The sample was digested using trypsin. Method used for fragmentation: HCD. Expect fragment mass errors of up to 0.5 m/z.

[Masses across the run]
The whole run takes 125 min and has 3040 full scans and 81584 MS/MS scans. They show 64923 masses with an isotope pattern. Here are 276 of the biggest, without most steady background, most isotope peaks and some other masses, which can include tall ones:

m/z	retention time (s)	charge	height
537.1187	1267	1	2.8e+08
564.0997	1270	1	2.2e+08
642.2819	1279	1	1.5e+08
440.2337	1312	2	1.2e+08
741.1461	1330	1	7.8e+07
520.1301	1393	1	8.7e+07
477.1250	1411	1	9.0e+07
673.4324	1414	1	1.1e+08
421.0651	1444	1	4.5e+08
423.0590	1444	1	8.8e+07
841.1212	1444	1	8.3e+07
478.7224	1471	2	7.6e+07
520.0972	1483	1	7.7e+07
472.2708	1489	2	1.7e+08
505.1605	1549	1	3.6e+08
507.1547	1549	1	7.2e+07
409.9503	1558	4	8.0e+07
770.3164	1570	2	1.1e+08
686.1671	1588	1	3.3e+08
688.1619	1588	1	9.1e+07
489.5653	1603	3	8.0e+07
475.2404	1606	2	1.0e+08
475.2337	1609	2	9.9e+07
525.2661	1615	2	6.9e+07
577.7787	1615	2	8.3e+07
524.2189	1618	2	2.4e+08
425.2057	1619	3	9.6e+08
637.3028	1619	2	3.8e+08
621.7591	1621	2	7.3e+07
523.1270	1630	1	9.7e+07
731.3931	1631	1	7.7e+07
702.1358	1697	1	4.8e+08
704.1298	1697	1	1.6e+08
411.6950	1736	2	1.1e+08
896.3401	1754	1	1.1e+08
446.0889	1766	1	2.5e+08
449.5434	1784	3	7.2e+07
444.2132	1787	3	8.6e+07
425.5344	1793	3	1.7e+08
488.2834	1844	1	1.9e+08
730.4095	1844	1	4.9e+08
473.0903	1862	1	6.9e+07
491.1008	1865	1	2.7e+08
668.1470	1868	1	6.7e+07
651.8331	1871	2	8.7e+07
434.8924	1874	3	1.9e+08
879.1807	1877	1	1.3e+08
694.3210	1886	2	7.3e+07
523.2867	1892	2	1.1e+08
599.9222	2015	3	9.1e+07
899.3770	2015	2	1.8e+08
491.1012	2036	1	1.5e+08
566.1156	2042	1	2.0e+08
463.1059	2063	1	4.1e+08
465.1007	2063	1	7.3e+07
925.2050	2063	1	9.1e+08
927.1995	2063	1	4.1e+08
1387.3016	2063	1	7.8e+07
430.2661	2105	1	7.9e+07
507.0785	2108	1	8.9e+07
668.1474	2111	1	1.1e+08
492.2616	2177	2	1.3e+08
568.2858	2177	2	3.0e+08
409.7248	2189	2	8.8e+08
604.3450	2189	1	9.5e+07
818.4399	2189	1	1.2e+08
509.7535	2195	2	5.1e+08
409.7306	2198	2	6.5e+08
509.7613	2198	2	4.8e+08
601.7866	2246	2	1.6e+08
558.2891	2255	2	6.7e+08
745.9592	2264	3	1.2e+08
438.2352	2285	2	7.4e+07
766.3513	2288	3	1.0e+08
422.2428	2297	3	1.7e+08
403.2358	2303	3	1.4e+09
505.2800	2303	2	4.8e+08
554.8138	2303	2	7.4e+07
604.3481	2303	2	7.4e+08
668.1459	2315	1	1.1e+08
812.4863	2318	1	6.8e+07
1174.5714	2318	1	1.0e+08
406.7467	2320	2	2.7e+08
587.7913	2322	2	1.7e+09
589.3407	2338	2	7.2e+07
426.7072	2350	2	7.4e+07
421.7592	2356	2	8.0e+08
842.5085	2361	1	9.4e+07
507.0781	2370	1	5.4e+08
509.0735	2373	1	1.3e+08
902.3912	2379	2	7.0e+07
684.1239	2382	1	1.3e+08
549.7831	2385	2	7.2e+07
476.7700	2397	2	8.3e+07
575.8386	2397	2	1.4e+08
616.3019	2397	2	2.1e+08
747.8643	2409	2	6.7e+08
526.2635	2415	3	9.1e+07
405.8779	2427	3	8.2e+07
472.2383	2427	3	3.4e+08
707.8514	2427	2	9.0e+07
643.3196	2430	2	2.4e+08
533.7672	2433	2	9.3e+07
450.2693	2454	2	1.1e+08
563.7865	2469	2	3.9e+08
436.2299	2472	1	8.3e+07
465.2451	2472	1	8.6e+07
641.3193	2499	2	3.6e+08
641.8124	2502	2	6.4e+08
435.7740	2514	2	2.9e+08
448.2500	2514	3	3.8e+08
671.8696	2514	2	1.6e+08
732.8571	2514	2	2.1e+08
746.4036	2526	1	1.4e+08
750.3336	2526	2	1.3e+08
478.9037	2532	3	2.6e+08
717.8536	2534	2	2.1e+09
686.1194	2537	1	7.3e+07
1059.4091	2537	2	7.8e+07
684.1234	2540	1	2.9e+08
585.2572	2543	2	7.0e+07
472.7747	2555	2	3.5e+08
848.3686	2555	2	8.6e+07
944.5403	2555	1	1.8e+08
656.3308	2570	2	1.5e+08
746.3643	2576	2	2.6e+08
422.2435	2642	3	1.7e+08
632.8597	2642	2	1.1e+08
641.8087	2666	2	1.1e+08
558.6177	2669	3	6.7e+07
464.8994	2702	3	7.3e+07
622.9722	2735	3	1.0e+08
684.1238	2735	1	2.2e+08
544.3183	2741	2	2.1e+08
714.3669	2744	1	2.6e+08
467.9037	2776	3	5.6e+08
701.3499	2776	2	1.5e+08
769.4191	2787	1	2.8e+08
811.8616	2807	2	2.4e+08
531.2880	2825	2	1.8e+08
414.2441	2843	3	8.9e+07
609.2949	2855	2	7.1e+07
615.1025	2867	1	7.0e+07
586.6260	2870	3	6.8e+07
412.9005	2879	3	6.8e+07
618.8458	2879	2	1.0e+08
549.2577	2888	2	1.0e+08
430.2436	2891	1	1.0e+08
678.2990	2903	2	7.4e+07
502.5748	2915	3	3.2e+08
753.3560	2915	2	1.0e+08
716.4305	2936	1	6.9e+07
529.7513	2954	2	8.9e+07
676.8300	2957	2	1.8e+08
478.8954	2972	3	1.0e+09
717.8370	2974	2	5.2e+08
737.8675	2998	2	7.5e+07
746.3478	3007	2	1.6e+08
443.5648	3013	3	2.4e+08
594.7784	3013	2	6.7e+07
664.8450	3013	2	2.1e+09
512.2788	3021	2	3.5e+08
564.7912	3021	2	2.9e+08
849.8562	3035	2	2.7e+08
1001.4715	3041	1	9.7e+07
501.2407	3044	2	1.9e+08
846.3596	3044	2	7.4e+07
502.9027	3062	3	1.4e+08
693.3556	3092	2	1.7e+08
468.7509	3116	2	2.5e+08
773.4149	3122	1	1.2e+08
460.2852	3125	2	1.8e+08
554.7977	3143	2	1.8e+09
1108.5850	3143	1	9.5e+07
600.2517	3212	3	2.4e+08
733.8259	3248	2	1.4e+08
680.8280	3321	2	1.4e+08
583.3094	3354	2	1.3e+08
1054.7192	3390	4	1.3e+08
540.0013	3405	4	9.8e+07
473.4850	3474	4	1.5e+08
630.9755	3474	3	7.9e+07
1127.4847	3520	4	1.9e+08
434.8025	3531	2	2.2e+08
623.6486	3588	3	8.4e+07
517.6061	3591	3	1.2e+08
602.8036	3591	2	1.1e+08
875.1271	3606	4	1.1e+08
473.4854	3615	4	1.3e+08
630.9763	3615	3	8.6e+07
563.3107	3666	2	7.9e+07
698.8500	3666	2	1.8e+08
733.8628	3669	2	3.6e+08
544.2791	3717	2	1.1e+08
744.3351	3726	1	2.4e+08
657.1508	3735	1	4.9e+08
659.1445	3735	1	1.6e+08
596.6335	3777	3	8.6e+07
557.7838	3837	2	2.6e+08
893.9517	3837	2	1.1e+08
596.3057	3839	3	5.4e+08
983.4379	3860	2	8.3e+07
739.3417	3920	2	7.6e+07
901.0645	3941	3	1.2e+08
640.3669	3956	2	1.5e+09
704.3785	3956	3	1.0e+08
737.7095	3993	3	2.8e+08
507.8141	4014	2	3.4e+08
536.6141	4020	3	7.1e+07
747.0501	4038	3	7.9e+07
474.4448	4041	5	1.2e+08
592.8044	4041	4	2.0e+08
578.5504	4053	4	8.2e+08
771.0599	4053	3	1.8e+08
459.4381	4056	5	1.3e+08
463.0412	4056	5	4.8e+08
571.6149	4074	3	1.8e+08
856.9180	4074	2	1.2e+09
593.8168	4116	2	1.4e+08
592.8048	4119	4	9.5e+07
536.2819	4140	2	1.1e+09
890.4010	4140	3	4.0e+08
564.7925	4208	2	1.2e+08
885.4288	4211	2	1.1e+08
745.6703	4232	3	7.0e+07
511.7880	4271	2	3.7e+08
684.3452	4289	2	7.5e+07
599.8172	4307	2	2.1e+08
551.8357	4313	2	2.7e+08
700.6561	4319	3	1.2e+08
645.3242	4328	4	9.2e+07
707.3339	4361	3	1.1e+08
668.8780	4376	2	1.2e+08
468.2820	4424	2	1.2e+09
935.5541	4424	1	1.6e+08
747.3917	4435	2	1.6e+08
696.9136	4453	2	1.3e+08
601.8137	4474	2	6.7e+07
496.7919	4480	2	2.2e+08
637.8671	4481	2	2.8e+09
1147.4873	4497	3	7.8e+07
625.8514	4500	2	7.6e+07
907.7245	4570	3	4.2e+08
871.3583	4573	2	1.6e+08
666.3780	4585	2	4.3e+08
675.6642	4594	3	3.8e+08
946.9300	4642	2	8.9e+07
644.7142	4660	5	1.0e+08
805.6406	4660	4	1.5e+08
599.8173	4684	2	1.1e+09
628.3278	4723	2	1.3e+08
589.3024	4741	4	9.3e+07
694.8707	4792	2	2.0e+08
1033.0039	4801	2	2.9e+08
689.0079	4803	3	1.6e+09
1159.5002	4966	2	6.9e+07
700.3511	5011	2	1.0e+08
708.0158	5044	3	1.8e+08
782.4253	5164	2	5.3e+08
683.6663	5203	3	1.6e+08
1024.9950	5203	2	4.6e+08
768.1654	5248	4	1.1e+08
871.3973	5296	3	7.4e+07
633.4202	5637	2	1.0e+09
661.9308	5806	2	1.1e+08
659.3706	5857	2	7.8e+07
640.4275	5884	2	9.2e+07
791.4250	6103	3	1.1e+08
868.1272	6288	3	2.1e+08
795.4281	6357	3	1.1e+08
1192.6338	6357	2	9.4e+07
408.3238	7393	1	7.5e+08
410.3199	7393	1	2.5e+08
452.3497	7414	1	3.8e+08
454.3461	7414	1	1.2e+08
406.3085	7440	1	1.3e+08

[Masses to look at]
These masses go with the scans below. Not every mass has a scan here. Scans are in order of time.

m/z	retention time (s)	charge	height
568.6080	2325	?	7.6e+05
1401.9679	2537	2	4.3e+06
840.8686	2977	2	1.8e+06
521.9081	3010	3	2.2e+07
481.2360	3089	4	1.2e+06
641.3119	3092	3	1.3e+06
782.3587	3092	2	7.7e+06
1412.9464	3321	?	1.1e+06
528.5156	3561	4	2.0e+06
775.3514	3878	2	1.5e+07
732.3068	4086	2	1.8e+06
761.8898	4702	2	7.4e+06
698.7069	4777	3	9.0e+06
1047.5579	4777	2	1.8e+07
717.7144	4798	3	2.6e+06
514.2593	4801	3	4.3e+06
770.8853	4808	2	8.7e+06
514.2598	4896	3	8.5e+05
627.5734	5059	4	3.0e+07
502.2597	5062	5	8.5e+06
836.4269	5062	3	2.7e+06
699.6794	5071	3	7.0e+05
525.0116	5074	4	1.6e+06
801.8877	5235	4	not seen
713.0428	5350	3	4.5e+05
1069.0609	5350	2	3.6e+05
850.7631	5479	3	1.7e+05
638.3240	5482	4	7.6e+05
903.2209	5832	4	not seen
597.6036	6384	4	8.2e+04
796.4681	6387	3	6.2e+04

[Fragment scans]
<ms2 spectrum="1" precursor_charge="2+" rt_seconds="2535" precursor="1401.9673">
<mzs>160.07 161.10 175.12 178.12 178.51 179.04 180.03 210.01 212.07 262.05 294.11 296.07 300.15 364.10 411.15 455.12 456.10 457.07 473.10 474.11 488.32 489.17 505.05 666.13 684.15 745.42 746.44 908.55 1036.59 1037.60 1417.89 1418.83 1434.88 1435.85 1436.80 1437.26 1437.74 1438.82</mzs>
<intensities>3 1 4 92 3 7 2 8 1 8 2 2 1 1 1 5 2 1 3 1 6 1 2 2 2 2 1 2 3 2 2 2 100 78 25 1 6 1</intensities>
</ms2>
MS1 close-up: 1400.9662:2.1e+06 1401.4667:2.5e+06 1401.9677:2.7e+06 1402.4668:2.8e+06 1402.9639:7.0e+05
Assigned peaks: none made
ID: no confident match

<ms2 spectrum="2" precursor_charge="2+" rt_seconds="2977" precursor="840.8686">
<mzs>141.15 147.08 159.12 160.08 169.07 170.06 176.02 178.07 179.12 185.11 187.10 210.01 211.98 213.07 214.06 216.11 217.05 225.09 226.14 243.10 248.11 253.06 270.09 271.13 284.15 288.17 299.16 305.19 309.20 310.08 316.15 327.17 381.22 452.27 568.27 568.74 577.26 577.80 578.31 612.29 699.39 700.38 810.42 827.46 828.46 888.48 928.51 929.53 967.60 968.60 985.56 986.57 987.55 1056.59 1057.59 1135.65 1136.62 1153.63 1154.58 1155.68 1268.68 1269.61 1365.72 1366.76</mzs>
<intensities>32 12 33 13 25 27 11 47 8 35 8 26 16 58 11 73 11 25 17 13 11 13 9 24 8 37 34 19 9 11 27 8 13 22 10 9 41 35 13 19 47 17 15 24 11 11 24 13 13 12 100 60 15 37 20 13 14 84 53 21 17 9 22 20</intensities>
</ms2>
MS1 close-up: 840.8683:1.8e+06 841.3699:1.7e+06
Assigned peaks: 985.56 y(9) | 1153.63 y(11) | 986.57 y(9) 13C | 1154.58 y(11) 13C | 699.39 y(6) | 577.26 y(11)++ | 288.17 a(2) | 1056.59 y(10) | 316.15 b(2) | 928.51 y(8) | 827.46 y(7) | 1365.72 y(13) | 452.27 y(4) | 1057.59 y(10) 13C | 1366.76 y(13) 13C | 612.29 y(5) | 305.19 y(3) | 1268.68 y(12) | 700.38 y(6) 13C | 810.42 y(7)-NH3 | 1136.62 y(11)-NH3 | 929.53 y(8) 13C | 1135.65 y(11)-H2O | 147.08 y(1) | 248.11 y(2) | 828.46 y(7) 13C | 1269.61 y(12) 13C
ID: WEPDPAGTQSC(cam)FGTK (confidence 0.99)

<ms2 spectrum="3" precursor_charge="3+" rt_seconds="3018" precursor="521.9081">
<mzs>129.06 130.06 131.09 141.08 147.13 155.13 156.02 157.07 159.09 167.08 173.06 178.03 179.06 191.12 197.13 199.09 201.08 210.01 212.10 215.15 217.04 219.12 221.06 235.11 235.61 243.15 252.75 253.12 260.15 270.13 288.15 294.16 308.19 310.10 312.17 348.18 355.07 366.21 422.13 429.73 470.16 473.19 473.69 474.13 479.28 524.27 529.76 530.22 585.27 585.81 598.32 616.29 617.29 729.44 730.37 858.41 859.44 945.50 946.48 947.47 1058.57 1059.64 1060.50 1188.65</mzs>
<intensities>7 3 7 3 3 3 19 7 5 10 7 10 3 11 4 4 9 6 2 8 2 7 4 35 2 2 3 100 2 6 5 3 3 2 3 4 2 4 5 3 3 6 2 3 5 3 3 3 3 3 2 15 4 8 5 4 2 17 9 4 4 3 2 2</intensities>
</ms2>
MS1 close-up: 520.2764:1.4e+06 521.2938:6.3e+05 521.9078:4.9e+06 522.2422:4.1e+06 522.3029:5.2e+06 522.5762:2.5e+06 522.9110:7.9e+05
Assigned peaks: 945.50 y(7) | 616.29 y(4) | 946.48 y(7) 13C | 729.44 y(5) | 131.09 a(2) | 288.15 b(3)-H2O | 159.09 b(2) | 422.13 y(3) | 858.41 y(6) | 1058.57 y(8) | 617.29 y(4) 13C | 141.08 b(2)-H2O | 147.13 y(1) | 529.76 y(8)++ | 429.73 y(6)++ | 1059.64 y(8) 13C | 859.44 y(6) 13C | 598.32 y(4)-H2O
ID: GTFAELSELH(cam)C(cam)DK (confidence 0.65); else GTFAELSELHC(cam)D(cam)K (confidence 0.10)

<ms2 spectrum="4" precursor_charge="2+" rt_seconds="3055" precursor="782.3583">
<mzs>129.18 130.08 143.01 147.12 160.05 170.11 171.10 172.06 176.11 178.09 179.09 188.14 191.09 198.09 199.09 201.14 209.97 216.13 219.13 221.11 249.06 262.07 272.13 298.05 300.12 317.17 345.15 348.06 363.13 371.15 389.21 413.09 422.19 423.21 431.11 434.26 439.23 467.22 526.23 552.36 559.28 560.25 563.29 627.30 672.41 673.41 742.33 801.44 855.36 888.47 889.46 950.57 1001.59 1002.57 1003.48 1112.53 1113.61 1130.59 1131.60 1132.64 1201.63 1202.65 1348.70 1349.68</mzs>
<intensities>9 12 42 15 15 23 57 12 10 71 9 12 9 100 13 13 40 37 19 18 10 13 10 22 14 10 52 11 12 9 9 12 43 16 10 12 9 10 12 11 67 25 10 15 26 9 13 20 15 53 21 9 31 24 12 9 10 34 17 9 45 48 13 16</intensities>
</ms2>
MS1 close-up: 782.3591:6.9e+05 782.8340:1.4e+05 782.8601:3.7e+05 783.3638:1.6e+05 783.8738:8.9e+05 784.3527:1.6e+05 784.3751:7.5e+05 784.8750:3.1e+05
Assigned peaks: 198.09 b(2)-H2O | 559.28 y(4) | 888.47 y(7) | 345.15 b(3)-H2O | 1201.63 y(10) | 422.19 y(3) | 216.13 b(2) | 1130.59 y(9) | 1001.59 y(8) | 672.41 y(5) | 560.25 y(4) 13C | 1002.57 y(8) 13C | 889.46 y(7) 13C | 801.44 y(6) | 1131.60 y(9) 13C | 423.21 y(3) 13C | 147.12 y(1) | 262.07 y(2) | 1348.70 y(11) | 188.14 a(2) | 434.26 b(4) | 363.13 b(3) | 563.29 b(5) | 1113.61 y(9)-NH3 | 1112.53 y(9)-H2O | 673.41 y(5) 13C | 129.18 y(1)-H2O
ID: (cam)-GTFAELSELHC(cam)DK (confidence 0.70)

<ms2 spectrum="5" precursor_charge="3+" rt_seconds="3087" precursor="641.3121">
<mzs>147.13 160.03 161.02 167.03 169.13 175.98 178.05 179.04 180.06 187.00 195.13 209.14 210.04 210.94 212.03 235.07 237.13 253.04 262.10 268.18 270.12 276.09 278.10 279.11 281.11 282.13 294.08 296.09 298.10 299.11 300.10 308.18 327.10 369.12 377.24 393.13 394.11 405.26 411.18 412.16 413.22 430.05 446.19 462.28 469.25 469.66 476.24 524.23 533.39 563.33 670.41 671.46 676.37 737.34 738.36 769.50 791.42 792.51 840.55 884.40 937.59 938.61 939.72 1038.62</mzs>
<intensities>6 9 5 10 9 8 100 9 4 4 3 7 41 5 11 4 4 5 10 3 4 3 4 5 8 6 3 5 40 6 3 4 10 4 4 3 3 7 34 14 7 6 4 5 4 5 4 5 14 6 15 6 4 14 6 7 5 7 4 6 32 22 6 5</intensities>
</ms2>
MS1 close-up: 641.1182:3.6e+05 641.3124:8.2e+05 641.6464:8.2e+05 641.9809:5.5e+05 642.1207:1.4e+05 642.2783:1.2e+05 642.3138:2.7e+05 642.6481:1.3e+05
Assigned peaks: 298.10 b(2) | 411.18 b(3) | 937.59 y(9) | 938.61 y(9) 13C | 670.41 y(6) | 533.39 y(5) | 737.34 b(6) | 262.10 y(2) | 769.50 y(7) | 147.13 y(1) | 671.46 y(6) 13C | 738.36 b(6) 13C | 884.40 b(7) | 1038.62 y(10) | 462.28 y(4) | 840.55 y(8) | 270.12 a(2) | 469.25 y(9)++
ID: C(cam)HLPNDFTPAVHASLDK (confidence 0.99)

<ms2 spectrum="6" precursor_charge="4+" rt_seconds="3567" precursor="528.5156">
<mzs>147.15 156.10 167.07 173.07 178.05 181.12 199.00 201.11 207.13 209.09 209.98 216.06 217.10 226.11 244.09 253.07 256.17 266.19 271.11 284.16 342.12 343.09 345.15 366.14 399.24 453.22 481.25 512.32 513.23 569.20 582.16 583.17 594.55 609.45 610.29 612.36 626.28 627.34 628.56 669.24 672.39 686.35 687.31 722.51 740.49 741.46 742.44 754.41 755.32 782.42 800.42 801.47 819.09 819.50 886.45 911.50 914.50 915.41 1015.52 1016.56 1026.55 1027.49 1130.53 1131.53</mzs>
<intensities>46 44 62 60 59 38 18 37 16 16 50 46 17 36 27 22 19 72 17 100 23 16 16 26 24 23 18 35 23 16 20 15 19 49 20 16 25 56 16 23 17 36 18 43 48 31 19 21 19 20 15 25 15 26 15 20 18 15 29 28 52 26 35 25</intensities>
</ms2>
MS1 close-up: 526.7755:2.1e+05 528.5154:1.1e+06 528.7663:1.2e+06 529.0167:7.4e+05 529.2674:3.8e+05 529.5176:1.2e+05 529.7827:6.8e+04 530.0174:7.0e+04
Assigned peaks: 284.16 y(2) | 266.19 y(2)-H2O | 173.07 a(2) | 627.34 y(5) | 740.49 y(6) | 147.15 y(1) | 201.11 b(2) | 686.35 b(11)++ | 512.32 y(4) | 399.24 y(3) | 782.42 b(6)-NH3 | 914.50 b(15)++ | 886.45 b(7) | 800.42 b(13)++
ID: LSQEFH(cam)SLEDKLDLDHK (confidence 0.30); else (cam)-LSQEFHSLEDKLDLDHK (confidence 0.15); else LSQE(cam)FHSLEDKLDLDHK (confidence 0.10); else LSQEFHSLE(cam)DKLDLDHK (confidence 0.10)

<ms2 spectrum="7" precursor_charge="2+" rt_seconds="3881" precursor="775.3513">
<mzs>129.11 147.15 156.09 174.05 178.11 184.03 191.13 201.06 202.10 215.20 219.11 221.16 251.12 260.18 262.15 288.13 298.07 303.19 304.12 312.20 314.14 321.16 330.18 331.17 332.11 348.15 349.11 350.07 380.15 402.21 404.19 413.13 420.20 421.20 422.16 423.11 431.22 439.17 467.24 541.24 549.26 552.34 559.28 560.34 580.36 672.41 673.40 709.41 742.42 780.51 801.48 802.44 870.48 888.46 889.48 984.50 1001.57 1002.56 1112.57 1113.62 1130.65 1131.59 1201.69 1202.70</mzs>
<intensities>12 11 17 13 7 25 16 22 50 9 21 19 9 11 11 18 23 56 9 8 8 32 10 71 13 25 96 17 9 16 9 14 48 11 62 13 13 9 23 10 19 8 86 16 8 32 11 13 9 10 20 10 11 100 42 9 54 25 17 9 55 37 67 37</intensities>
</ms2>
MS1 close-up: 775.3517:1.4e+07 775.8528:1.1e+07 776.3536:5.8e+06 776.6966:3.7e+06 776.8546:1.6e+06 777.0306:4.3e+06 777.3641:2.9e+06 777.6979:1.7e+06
Assigned peaks: 888.46 y(7) | 349.11 b(3) | 559.28 y(4) | 331.17 b(3)-H2O | 1201.69 y(10) | 422.16 y(3) | 1130.65 y(9) | 1001.57 y(8) | 202.10 b(2) | 420.20 b(4) | 889.48 y(7) 13C | 1131.59 y(9) 13C | 1202.70 y(10) 13C | 672.41 y(5) | 321.16 a(3) | 184.03 b(2)-H2O | 1002.56 y(8) 13C | 801.48 y(6) | 549.26 b(5) | 1112.57 y(9)-H2O | 350.07 b(3) 13C | 560.34 y(4) 13C | 402.21 b(4)-H2O | 423.11 y(3) 13C | 174.05 a(2) | 129.11 y(1)-H2O | 870.48 y(7)-H2O | 147.15 y(1) | 421.20 b(4) 13C | 673.40 y(5) 13C | 262.15 y(2) | 802.44 y(6) 13C | 541.24 y(4)-H2O | 1113.62 y(9)-H2O 13C | 404.19 y(3)-H2O | 984.50 y(8)-NH3
ID: (carb)-GTFAELSELHC(cam)DK (confidence 0.90)

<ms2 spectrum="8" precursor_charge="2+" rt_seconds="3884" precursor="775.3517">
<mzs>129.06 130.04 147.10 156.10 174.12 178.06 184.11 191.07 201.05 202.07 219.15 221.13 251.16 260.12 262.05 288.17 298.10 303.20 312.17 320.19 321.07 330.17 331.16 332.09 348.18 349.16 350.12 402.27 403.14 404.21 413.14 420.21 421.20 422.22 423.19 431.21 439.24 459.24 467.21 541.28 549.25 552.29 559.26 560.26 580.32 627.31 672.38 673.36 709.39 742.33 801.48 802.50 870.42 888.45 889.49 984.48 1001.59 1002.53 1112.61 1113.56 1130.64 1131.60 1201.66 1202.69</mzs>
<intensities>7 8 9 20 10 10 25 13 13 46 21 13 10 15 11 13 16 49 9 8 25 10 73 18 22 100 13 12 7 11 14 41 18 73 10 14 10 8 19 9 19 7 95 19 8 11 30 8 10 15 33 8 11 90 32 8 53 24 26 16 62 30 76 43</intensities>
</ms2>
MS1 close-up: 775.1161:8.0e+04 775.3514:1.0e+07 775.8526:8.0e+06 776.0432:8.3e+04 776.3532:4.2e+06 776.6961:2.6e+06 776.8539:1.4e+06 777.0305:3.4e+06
The same precursor as scan 7 and at about the same time. Shared peaks include scan 7's y(3), y(4), y(5), y(6), y(7), y(8), y(9) and y(10).
Assigned peaks: 349.16 b(3) | 559.26 y(4) | 888.45 y(7) | 1201.66 y(10) | 331.16 b(3)-H2O | 422.22 y(3) | 1130.64 y(9) | 1001.59 y(8) | 202.07 b(2) | 1202.69 y(10) 13C | 420.21 b(4) | 801.48 y(6) | 889.49 y(7) 13C | 1131.60 y(9) 13C | 672.38 y(5) | 184.11 b(2)-H2O | 1002.53 y(8) 13C | 549.25 b(5) | 560.26 y(4) 13C | 350.12 b(3) 13C | 402.27 b(4)-H2O | 262.05 y(2) | 404.21 y(3)-H2O | 870.42 y(7)-H2O | 174.12 a(2) | 423.19 y(3) 13C | 541.28 y(4)-H2O | 147.10 y(1) | 673.36 y(5) 13C | 984.48 y(8)-NH3 | 802.50 y(6) 13C | 129.06 y(1)-H2O
ID: (carb)-GTFAELSELHC(cam)DK (confidence 0.85)

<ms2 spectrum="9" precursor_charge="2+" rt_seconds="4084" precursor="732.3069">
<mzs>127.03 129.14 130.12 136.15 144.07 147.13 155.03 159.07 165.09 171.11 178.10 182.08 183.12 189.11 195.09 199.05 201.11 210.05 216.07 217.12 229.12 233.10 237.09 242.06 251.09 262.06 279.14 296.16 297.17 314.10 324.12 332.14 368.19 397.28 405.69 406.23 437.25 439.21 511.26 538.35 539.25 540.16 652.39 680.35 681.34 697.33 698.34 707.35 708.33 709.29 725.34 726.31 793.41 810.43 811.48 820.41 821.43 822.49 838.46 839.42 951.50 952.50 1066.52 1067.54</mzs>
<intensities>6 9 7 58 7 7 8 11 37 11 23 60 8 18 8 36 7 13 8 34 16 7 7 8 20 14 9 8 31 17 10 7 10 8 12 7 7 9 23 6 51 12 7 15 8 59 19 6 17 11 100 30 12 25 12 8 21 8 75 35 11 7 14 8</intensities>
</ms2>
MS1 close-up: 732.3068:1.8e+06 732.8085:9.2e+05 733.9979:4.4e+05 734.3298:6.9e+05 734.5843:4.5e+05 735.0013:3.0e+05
Assigned peaks: 725.34 b(6) | 838.46 b(7) | 182.08 y(1) | 136.15 immonium Y | 539.25 b(5) | 839.42 b(7) 13C | 297.17 y(2) | 726.31 b(6) 13C | 810.43 a(7) | 511.26 a(5) | 821.43 b(7)-NH3 | 708.33 b(6)-NH3 | 1066.52 b(9) | 540.16 b(5) 13C | 951.50 b(8) | 159.07 immonium W | 279.14 y(2)-H2O | 822.49 b(7)-NH3 13C | 155.03 b(2)-NH3 | 1067.54 b(9) 13C | 820.41 b(7)-H2O | 952.50 b(8) 13C | 144.07 a(2) | 707.35 b(6)-H2O
ID: GNDDHWIIDTDY (confidence 0.99)

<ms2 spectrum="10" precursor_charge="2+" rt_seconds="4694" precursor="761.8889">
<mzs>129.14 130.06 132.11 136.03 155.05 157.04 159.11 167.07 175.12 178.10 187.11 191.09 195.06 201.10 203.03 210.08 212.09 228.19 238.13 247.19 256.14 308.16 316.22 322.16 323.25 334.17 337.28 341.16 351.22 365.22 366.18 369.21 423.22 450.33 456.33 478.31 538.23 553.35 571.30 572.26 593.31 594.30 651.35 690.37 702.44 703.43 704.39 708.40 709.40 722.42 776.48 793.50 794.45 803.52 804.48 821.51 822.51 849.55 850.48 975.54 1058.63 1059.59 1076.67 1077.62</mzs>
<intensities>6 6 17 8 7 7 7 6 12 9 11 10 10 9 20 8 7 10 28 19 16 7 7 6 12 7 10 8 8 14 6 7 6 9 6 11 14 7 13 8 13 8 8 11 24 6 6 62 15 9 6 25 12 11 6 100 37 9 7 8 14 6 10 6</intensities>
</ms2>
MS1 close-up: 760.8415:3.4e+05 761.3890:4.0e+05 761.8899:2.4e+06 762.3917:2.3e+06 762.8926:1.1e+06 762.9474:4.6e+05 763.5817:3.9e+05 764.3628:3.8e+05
Assigned peaks: 821.51 b(8) | 708.40 b(7) | 822.51 b(8) 13C | 793.50 a(8) | 702.44 y(7) | 247.19 y(2) | 132.11 y(1) | 709.40 b(7) 13C | 365.22 b(4) | 1058.63 b(11)-H2O | 593.31 b(6) | 803.52 b(8)-H2O | 478.31 b(5) | 690.37 b(7)-H2O | 228.19 b(3) | 337.28 a(4) | 1076.67 b(11) | 450.33 a(5) | 975.54 b(10) | 210.08 b(3)-H2O | 334.17 y(3) | 316.22 y(3)-H2O | 1077.62 b(11) 13C | 703.43 y(7) 13C
ID: AVGHLDDLPGTLSDL (confidence 0.99)

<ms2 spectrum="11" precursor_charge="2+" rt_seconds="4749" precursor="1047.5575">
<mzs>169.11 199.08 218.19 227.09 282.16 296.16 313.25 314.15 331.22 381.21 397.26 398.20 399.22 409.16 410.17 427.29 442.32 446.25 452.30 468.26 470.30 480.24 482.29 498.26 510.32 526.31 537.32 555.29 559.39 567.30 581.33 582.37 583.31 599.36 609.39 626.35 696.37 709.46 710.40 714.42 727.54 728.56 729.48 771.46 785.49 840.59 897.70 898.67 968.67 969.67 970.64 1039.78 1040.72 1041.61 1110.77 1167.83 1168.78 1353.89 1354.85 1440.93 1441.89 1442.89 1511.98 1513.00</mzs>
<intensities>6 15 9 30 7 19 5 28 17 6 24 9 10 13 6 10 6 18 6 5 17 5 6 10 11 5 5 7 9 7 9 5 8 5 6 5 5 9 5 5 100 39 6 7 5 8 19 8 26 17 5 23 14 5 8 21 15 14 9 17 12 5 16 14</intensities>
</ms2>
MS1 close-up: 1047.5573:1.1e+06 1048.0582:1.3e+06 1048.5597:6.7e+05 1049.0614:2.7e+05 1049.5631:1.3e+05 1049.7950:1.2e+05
Assigned peaks: 727.54 y(7) | 728.56 y(7) 13C | 968.67 y(10) | 1039.78 y(11) | 1167.83 y(13) | 897.70 y(9) | 446.25 y(4) | 1440.93 y(16) | 470.30 b(5) | 1511.98 y(17) | 1168.78 y(13) 13C | 1040.72 y(11) 13C | 1353.89 y(15) | 1513.00 y(17) 13C | 1441.89 y(16) 13C | 559.39 y(5) | 1354.85 y(15) 13C | 218.19 y(2) | 1110.77 y(12) | 898.67 y(9) 13C | 583.31 b(6) | 840.59 y(8) | 452.30 b(5)-H2O | 442.32 a(5) | 626.35 a(7)
ID: GVPESLASGEGAAAGLPALDLAK (confidence 0.99)

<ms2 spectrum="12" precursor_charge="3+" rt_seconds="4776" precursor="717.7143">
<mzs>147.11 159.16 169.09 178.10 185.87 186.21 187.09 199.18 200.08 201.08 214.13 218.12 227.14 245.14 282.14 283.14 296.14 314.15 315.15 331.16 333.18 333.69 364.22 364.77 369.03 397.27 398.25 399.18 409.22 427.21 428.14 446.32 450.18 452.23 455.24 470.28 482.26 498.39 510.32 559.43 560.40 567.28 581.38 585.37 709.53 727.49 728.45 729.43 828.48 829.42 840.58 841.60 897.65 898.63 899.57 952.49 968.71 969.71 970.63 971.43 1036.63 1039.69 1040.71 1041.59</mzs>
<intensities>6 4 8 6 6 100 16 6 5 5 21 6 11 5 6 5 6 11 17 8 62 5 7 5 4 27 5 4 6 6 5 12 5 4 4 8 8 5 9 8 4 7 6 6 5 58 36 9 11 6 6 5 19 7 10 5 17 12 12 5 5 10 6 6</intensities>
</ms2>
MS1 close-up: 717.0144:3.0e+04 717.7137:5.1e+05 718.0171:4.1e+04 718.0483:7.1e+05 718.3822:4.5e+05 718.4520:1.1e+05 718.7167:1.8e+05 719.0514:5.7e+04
Assigned peaks: none made
ID: unidentified

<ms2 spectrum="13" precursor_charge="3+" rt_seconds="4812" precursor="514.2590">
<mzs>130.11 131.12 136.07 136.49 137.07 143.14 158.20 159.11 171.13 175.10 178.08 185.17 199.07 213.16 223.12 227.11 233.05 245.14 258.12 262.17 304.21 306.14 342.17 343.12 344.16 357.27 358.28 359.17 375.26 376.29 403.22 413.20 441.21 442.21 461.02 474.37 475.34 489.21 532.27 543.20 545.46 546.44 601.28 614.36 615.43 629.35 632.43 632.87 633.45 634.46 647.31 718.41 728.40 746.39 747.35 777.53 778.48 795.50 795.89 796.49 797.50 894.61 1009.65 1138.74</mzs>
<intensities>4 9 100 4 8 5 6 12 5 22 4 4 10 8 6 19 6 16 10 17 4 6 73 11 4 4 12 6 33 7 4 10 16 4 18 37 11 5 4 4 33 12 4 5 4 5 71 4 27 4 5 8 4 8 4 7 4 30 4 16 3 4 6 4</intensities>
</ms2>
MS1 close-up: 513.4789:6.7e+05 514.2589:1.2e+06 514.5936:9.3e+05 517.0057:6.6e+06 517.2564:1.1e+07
Assigned peaks: 136.07 immonium Y | 632.43 y(6) | 474.37 y(4) | 375.26 y(3) | 545.46 y(5) | 795.50 y(7) | 175.10 y(1) | 262.17 y(2) | 245.14 y(2)-NH3 | 546.44 y(5) 13C | 358.28 y(3)-NH3 | 159.11 b(2) | 475.34 y(4) 13C | 131.12 a(2) | 746.39 b(7) | 376.29 y(3) 13C | 158.20 y(1)-NH3 | 1009.65 y(9) | 306.14 b(3) | 614.36 y(6)-H2O | 629.35 b(6)-H2O | 647.31 b(6) | 403.22 b(4) | 532.27 b(5) | 1138.74 y(10) | 747.35 b(7) 13C | 894.61 y(8) | 728.40 b(7)-H2O | 357.27 y(3)-H2O
ID: TGFPEDVYSAVLSR (confidence 0.99)

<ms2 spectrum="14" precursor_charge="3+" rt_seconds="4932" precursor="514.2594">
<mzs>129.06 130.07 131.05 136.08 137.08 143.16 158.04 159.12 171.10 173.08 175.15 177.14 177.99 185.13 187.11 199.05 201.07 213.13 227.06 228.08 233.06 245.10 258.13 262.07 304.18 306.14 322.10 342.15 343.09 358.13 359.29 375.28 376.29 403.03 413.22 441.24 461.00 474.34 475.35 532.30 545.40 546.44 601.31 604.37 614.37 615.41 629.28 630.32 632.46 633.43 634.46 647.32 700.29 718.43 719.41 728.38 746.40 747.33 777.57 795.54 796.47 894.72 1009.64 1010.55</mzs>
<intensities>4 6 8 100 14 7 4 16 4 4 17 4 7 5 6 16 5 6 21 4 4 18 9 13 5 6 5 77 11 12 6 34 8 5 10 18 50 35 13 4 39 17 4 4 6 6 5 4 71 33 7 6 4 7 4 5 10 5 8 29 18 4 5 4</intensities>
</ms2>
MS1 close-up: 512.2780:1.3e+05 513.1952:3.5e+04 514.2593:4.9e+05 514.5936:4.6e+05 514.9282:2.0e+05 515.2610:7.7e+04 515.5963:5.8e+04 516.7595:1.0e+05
The same precursor as scan 13, but 2 min later. Shared peaks include that scan's y(1), y(2), y(3), y(4), y(5), y(6), y(7) and y(9).
Assigned peaks: 136.08 immonium Y | 632.46 y(6) | 545.40 y(5) | 474.34 y(4) | 375.28 y(3) | 633.43 y(6) 13C | 795.54 y(7) | 796.47 y(7) 13C | 245.10 y(2)-NH3 | 175.15 y(1) | 546.44 y(5) 13C | 159.12 b(2) | 262.07 y(2) | 475.35 y(4) 13C | 746.40 b(7) | 376.29 y(3) 13C | 131.05 a(2) | 306.14 b(3) | 614.37 y(6)-H2O | 647.32 b(6) | 728.38 b(7)-H2O | 1009.64 y(9) | 747.33 b(7) 13C | 629.28 b(6)-H2O | 532.30 b(5) | 1010.55 y(9) 13C
ID: TGFPEDVYSAVLSR (confidence 0.99)

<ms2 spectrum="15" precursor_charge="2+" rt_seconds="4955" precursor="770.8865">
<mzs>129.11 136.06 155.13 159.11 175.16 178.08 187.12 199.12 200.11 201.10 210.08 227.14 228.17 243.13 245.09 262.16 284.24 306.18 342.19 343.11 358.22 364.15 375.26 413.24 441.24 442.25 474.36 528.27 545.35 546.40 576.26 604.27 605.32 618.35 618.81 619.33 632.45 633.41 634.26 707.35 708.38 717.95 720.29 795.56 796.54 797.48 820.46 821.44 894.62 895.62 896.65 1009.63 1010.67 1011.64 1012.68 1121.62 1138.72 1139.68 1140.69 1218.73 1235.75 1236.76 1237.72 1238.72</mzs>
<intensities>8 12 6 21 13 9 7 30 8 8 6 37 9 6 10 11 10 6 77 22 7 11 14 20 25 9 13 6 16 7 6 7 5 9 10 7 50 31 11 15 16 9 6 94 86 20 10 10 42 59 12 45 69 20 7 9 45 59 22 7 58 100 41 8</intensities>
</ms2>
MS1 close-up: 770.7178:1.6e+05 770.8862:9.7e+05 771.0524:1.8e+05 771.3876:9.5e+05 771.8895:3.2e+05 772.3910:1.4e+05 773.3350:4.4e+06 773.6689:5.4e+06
Same neutral mass as scan 14, at another charge and at about the same time. Recurring here: that scan's b(3), y(1), y(2), y(4), y(5), y(6), y(7) and y(9).
Assigned peaks: 795.56 y(7) | 1235.75 y(11) | 632.45 y(6) | 1009.63 y(9) | 1138.72 y(10) | 894.62 y(8) | 159.11 b(2) | 545.35 y(5) | 375.26 y(3) or a(4) | 474.36 y(4) | 175.16 y(1) | 136.06 immonium Y | 262.16 y(2) | 618.35 y(11)++ | 1121.62 y(10)-NH3 | 358.22 y(3)-NH3 | 1218.73 y(11)-NH3 | 546.40 y(5) 13C | 528.27 y(5)-NH3 | 306.18 b(3)
ID: TGFPEDVYSAVLSR (confidence 0.99)

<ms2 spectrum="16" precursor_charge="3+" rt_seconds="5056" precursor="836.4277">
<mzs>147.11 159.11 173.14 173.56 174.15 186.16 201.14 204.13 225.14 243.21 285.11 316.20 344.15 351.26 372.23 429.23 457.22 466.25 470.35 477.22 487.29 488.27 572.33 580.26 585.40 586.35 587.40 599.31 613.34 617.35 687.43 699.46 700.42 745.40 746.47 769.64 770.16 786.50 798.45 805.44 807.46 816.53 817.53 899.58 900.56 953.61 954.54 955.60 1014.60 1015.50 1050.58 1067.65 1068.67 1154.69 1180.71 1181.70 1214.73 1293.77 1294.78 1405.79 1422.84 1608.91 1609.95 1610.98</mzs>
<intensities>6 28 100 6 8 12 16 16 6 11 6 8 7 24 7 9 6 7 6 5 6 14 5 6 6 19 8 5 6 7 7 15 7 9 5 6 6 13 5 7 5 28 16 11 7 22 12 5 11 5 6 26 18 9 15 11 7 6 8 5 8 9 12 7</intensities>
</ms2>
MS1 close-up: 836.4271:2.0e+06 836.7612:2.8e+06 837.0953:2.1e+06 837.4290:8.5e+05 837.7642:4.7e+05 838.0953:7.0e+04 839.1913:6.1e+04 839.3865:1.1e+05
Assigned peaks: 173.14 a(2) | 816.53 y(7) | 159.11 immonium W | 1067.65 y(9) or b(10)-H2O | 351.26 y(3) | 953.61 y(8) | 201.14 b(2) | 204.13 y(2) | 817.53 y(7) 13C | 1180.71 y(10) | 488.27 y(4) | 786.50 b(8) | 954.54 y(8) 13C | 186.16 y(2)-H2O | 899.58 b(9) | 1181.70 y(10) 13C | 1608.91 y(13) | 745.40 y(6) | 1422.84 y(12) | 1214.73 b(11) | 687.43 b(7) | 617.35 y(5) | 900.56 b(9) 13C | 1050.58 y(9)-NH3 | 1293.77 y(11) | 470.35 y(4)-H2O | 147.11 y(1) | 572.33 b(6) | 798.45 y(7)-H2O | 746.47 y(6) 13C | 477.22 y(8)++ | 1405.79 y(12)-NH3
ID: TVGGKEDVIWELLNHAQEHFGK (confidence 0.99)

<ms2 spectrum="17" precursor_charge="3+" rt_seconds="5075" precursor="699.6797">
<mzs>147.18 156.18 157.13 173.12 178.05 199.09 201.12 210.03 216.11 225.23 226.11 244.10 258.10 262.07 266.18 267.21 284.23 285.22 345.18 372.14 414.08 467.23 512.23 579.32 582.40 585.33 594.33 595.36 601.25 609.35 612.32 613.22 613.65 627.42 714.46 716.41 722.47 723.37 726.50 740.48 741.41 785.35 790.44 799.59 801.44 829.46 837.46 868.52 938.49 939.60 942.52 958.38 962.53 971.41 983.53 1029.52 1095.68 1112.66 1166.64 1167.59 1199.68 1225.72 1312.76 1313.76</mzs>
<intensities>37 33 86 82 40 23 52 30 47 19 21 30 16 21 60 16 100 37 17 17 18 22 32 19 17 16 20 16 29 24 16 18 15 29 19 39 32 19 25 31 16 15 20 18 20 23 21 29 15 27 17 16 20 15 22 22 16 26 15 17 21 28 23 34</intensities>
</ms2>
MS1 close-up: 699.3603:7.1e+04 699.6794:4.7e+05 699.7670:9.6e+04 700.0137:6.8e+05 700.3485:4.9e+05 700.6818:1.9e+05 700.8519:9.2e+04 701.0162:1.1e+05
Assigned peaks: 284.23 y(2) | 157.13 b(1) | 266.18 y(2)-H2O | 216.11 a(2) | 147.18 y(1) | 512.23 y(4) | 722.47 y(6)-H2O | 740.48 y(6) | 244.10 b(2) | 627.42 y(5) | 868.52 y(7) | 1225.72 y(10) | 1112.66 y(9) | 609.35 y(5)-H2O | 1312.76 y(11) | 983.53 y(8) | 226.11 b(2)-H2O | 723.37 y(6)-H2O 13C | 372.14 b(3) | 741.41 y(6) 13C | 613.65 y(10)++ | 785.35 b(6) | 971.41 y(16)++
ID: (carb)-LSQEFHSLEDKLDLDHK (confidence 0.90)

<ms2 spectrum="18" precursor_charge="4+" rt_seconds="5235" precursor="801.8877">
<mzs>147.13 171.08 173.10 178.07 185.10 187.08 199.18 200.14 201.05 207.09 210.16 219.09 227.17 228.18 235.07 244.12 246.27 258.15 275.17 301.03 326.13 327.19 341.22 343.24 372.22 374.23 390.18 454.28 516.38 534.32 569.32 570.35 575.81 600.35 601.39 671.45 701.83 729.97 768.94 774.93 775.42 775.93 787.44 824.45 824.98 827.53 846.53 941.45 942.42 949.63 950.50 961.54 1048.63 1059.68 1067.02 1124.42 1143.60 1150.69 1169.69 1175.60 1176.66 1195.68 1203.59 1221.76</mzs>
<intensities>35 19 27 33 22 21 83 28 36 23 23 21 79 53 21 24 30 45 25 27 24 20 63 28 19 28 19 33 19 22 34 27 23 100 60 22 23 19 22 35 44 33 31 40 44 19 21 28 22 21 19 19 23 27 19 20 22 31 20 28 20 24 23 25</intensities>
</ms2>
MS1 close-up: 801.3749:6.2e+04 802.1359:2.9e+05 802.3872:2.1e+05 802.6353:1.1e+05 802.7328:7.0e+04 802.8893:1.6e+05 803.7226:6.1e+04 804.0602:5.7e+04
Assigned peaks: 600.35 y(5) | 199.18 a(2) | 227.17 b(2) | 341.22 b(3) | 258.15 y(2)-NH3 | 824.45 y(15)++ | 774.93 y(14)++ | 147.13 y(1) | 569.32 b(5) | 454.28 b(4) | 941.45 y(17)++ or b(9)-NH3 | 374.23 y(3) | 1059.68 y(10) | 275.17 y(2) | 671.45 y(6) | 1124.42 y(20)++ | 1067.02 y(19)++
ID: LLNLDGTC(cam)ADSYSFVFARDPSGFAPEVQK (confidence 0.99)

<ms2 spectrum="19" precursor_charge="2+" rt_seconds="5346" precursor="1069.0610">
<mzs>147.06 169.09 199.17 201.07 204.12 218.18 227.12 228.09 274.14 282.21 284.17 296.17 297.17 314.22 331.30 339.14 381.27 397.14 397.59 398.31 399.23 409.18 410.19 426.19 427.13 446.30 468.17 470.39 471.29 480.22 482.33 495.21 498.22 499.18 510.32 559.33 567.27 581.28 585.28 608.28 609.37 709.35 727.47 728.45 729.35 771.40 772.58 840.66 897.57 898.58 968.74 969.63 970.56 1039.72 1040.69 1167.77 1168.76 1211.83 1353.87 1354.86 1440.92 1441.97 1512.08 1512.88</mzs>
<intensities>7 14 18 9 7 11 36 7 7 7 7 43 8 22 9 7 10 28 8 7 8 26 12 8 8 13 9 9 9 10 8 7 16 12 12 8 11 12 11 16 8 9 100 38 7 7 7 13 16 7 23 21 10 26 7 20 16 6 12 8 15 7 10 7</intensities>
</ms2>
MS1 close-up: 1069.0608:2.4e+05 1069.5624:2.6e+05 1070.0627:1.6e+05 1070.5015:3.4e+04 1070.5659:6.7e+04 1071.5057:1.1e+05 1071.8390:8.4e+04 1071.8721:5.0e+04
Compared with scan 11, this peptide measures about 43.01 Da heavier. The peaks in common include scan 11's y(8), y(9), y(10), y(11), y(13), y(15), y(16) and y(17).
Assigned peaks: 727.47 y(7) | 728.45 y(7) 13C | 1039.72 y(11) | 968.74 y(10) | 314.22 y(3)-NH3 | 1167.77 y(13) | 608.28 b(6)-H2O | 897.57 y(9) | 1168.76 y(13) 13C | 1440.92 y(16) | 840.66 y(8) | 446.30 y(4) | 1353.87 y(15) | 218.18 y(2) | 1512.08 y(17) | 331.30 y(3) | 609.37 b(6)-H2O 13C | 559.33 y(5) | 1354.86 y(15) 13C | 426.19 b(4) | 495.21 b(5)-H2O | 147.06 y(1) | 1040.69 y(11) 13C | 1441.97 y(16) 13C | 898.58 y(9) 13C
ID: (carb)-GVPESLASGEGAAAGLPALDLAK (confidence 0.65)

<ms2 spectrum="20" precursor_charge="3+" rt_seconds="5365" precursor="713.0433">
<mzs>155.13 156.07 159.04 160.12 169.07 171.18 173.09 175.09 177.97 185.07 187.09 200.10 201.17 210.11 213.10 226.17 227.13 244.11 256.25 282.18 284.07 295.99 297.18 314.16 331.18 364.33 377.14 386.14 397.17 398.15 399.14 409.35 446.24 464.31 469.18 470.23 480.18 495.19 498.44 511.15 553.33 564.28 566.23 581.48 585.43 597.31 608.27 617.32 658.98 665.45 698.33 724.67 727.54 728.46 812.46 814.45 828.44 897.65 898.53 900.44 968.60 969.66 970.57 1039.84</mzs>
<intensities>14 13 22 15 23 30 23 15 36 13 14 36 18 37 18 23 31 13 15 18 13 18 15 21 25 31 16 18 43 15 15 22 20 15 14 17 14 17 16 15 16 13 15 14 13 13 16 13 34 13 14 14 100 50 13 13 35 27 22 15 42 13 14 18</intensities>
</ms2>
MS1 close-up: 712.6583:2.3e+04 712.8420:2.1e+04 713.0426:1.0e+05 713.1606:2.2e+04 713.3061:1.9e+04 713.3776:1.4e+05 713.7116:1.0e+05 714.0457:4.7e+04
Assigned peaks: 727.54 y(7) | 728.46 y(7) 13C | 968.60 y(10) | 200.10 b(2) | 364.33 y(7)++ | 897.65 y(9) | 331.18 y(3) | 446.24 y(4) | 495.19 b(5)-H2O | 608.27 b(6)-H2O | 970.57 b(10) | 585.43 b(13)++
ID: (carb)-GVPESLASGEGAAAGLPALDLAK (confidence 0.35)

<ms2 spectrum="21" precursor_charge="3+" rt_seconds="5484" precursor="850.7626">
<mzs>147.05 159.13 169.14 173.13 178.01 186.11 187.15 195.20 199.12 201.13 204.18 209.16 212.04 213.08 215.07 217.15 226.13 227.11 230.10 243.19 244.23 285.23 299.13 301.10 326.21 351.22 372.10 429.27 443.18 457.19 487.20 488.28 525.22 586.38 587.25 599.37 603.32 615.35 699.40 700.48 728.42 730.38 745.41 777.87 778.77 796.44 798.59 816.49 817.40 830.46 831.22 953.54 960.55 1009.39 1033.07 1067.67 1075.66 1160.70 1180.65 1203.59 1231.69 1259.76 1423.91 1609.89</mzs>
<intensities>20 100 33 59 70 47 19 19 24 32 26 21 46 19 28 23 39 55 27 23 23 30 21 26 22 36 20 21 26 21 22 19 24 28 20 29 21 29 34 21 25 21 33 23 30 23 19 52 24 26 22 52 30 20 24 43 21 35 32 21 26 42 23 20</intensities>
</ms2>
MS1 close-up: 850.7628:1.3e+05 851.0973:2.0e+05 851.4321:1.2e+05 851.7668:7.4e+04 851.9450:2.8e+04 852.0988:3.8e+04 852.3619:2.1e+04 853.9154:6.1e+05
Compared with scan 16, the neutral mass is about 43.00 Da heavier. The peaks in common include scan 16's y(1), y(2), y(3), y(4), y(6), y(7), y(8) and y(10). Shifted by that mass: scan 16's b(6) to 615.35, b(7) to 730.38.
Assigned peaks: 159.13 immonium W | 953.54 y(8) | 816.49 y(7) | 186.11 y(2)-H2O | 1067.67 y(9) | 226.13 b(2)-H2O | 351.22 y(3) | 745.41 y(6) | 1180.65 y(10) | 615.35 b(6) | 599.37 y(5)-H2O | 301.10 b(3) | 204.18 y(2) | 728.42 y(6)-NH3 | 1033.07 y(17)++ | 817.40 y(7) 13C | 730.38 b(7) | 1203.59 y(21)++ | 147.05 y(1) | 488.28 y(4)
ID: (carb)-TVGGKEDVIWELLNHAQEHFGK (confidence 0.90)

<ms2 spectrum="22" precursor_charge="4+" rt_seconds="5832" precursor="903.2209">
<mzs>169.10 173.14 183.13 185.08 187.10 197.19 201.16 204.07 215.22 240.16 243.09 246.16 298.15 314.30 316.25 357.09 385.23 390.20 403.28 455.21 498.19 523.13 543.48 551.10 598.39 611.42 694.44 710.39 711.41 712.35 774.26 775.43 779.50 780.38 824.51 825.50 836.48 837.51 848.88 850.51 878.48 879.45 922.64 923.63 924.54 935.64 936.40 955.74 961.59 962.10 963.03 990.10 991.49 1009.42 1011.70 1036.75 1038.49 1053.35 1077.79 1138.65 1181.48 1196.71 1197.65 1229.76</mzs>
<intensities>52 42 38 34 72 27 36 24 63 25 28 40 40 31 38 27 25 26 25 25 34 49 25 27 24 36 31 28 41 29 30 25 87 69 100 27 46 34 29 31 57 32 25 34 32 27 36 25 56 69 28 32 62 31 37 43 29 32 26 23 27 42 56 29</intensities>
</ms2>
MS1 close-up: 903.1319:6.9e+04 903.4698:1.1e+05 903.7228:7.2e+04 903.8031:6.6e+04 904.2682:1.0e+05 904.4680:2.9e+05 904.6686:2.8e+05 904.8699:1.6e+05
Assigned peaks: 824.51 y(7) | 991.49 y(19)++ | 961.59 y(27)+++ | 1036.75 y(9) | 1196.71 y(10) | 173.14 a(2) | 711.41 y(6) | 316.25 b(3) | 1011.70 b(10) | 201.16 b(2) | 611.42 b(6)-H2O | 923.63 y(8) | 710.39 b(7)-H2O
ID: LSDVTLVPVSC(cam)SELEKAGAGLSSLC(cam)LVLSTRPHN (confidence 0.90)

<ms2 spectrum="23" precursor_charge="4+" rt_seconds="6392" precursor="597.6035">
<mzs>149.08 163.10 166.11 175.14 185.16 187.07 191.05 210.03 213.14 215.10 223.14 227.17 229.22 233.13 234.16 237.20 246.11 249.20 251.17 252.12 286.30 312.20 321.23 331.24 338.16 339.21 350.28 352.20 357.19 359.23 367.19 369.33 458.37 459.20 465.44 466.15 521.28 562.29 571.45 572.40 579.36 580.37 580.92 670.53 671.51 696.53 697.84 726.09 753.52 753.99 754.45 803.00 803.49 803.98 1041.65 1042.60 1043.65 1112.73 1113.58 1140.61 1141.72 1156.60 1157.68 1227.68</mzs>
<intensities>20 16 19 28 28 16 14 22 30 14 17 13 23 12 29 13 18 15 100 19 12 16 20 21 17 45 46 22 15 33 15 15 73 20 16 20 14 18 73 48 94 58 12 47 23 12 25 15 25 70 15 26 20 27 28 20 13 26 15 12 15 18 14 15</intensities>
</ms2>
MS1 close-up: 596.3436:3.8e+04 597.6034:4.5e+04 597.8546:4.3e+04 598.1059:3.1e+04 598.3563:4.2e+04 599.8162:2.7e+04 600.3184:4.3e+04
Assigned peaks: 251.17 b(2) | 458.37 y(4) | 571.45 y(5) | 670.53 y(6) | 350.28 b(3) | 359.23 y(3) | 175.14 y(1) | 803.00 b(14)++ | 753.52 b(13)++ | 229.22 y(2)-NH3 | 671.51 y(6) 13C | 459.20 y(4) 13C | 246.11 y(2) | 562.29 b(5) | 223.14 a(2) | 465.44 b(4) | 233.13 b(4)++ or b(2)-H2O | 286.30 y(5)++ | 696.53 b(12)++
ID: LHVDPENFRLLGNVLVIVLAR (confidence 0.99)

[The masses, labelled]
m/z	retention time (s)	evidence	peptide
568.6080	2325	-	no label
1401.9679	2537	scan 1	no label
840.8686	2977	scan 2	WEPDPAGTQSC(cam)FGTK
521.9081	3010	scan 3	GTFAELSELH(cam)C(cam)DK (uncertain)
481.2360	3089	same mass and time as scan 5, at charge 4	C(cam)HLPNDFTPAVHASLDK
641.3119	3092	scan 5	C(cam)HLPNDFTPAVHASLDK
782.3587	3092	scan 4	(cam)-GTFAELSELHC(cam)DK (uncertain)
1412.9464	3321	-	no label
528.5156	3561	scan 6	LSQEFH(cam)SLEDKLDLDHK (only a guess)
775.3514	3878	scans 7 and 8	(carb)-GTFAELSELHC(cam)DK
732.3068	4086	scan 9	GNDDHWIIDTDY
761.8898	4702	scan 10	AVGHLDDLPGTLSDL
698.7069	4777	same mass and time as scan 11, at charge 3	GVPESLASGEGAAAGLPALDLAK
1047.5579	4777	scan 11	GVPESLASGEGAAAGLPALDLAK
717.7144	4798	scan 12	no label
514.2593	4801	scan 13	TGFPEDVYSAVLSR
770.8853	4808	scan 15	TGFPEDVYSAVLSR
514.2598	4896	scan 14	TGFPEDVYSAVLSR
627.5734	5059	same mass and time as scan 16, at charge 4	TVGGKEDVIWELLNHAQEHFGK
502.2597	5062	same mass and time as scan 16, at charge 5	TVGGKEDVIWELLNHAQEHFGK
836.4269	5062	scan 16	TVGGKEDVIWELLNHAQEHFGK
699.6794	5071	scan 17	(carb)-LSQEFHSLEDKLDLDHK
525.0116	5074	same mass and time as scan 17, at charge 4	(carb)-LSQEFHSLEDKLDLDHK
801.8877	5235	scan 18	LLNLDGTC(cam)ADSYSFVFARDPSGFAPEVQK
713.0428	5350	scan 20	(carb)-GVPESLASGEGAAAGLPALDLAK (only a guess)
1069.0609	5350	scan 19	(carb)-GVPESLASGEGAAAGLPALDLAK (uncertain)
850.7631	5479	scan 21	(carb)-TVGGKEDVIWELLNHAQEHFGK
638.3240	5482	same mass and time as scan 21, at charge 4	(carb)-TVGGKEDVIWELLNHAQEHFGK
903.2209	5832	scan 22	LSDVTLVPVSC(cam)SELEKAGAGLSSLC(cam)LVLSTRPHN
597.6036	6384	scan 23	LHVDPENFRLLGNVLVIVLAR
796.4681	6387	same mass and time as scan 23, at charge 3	LHVDPENFRLLGNVLVIVLAR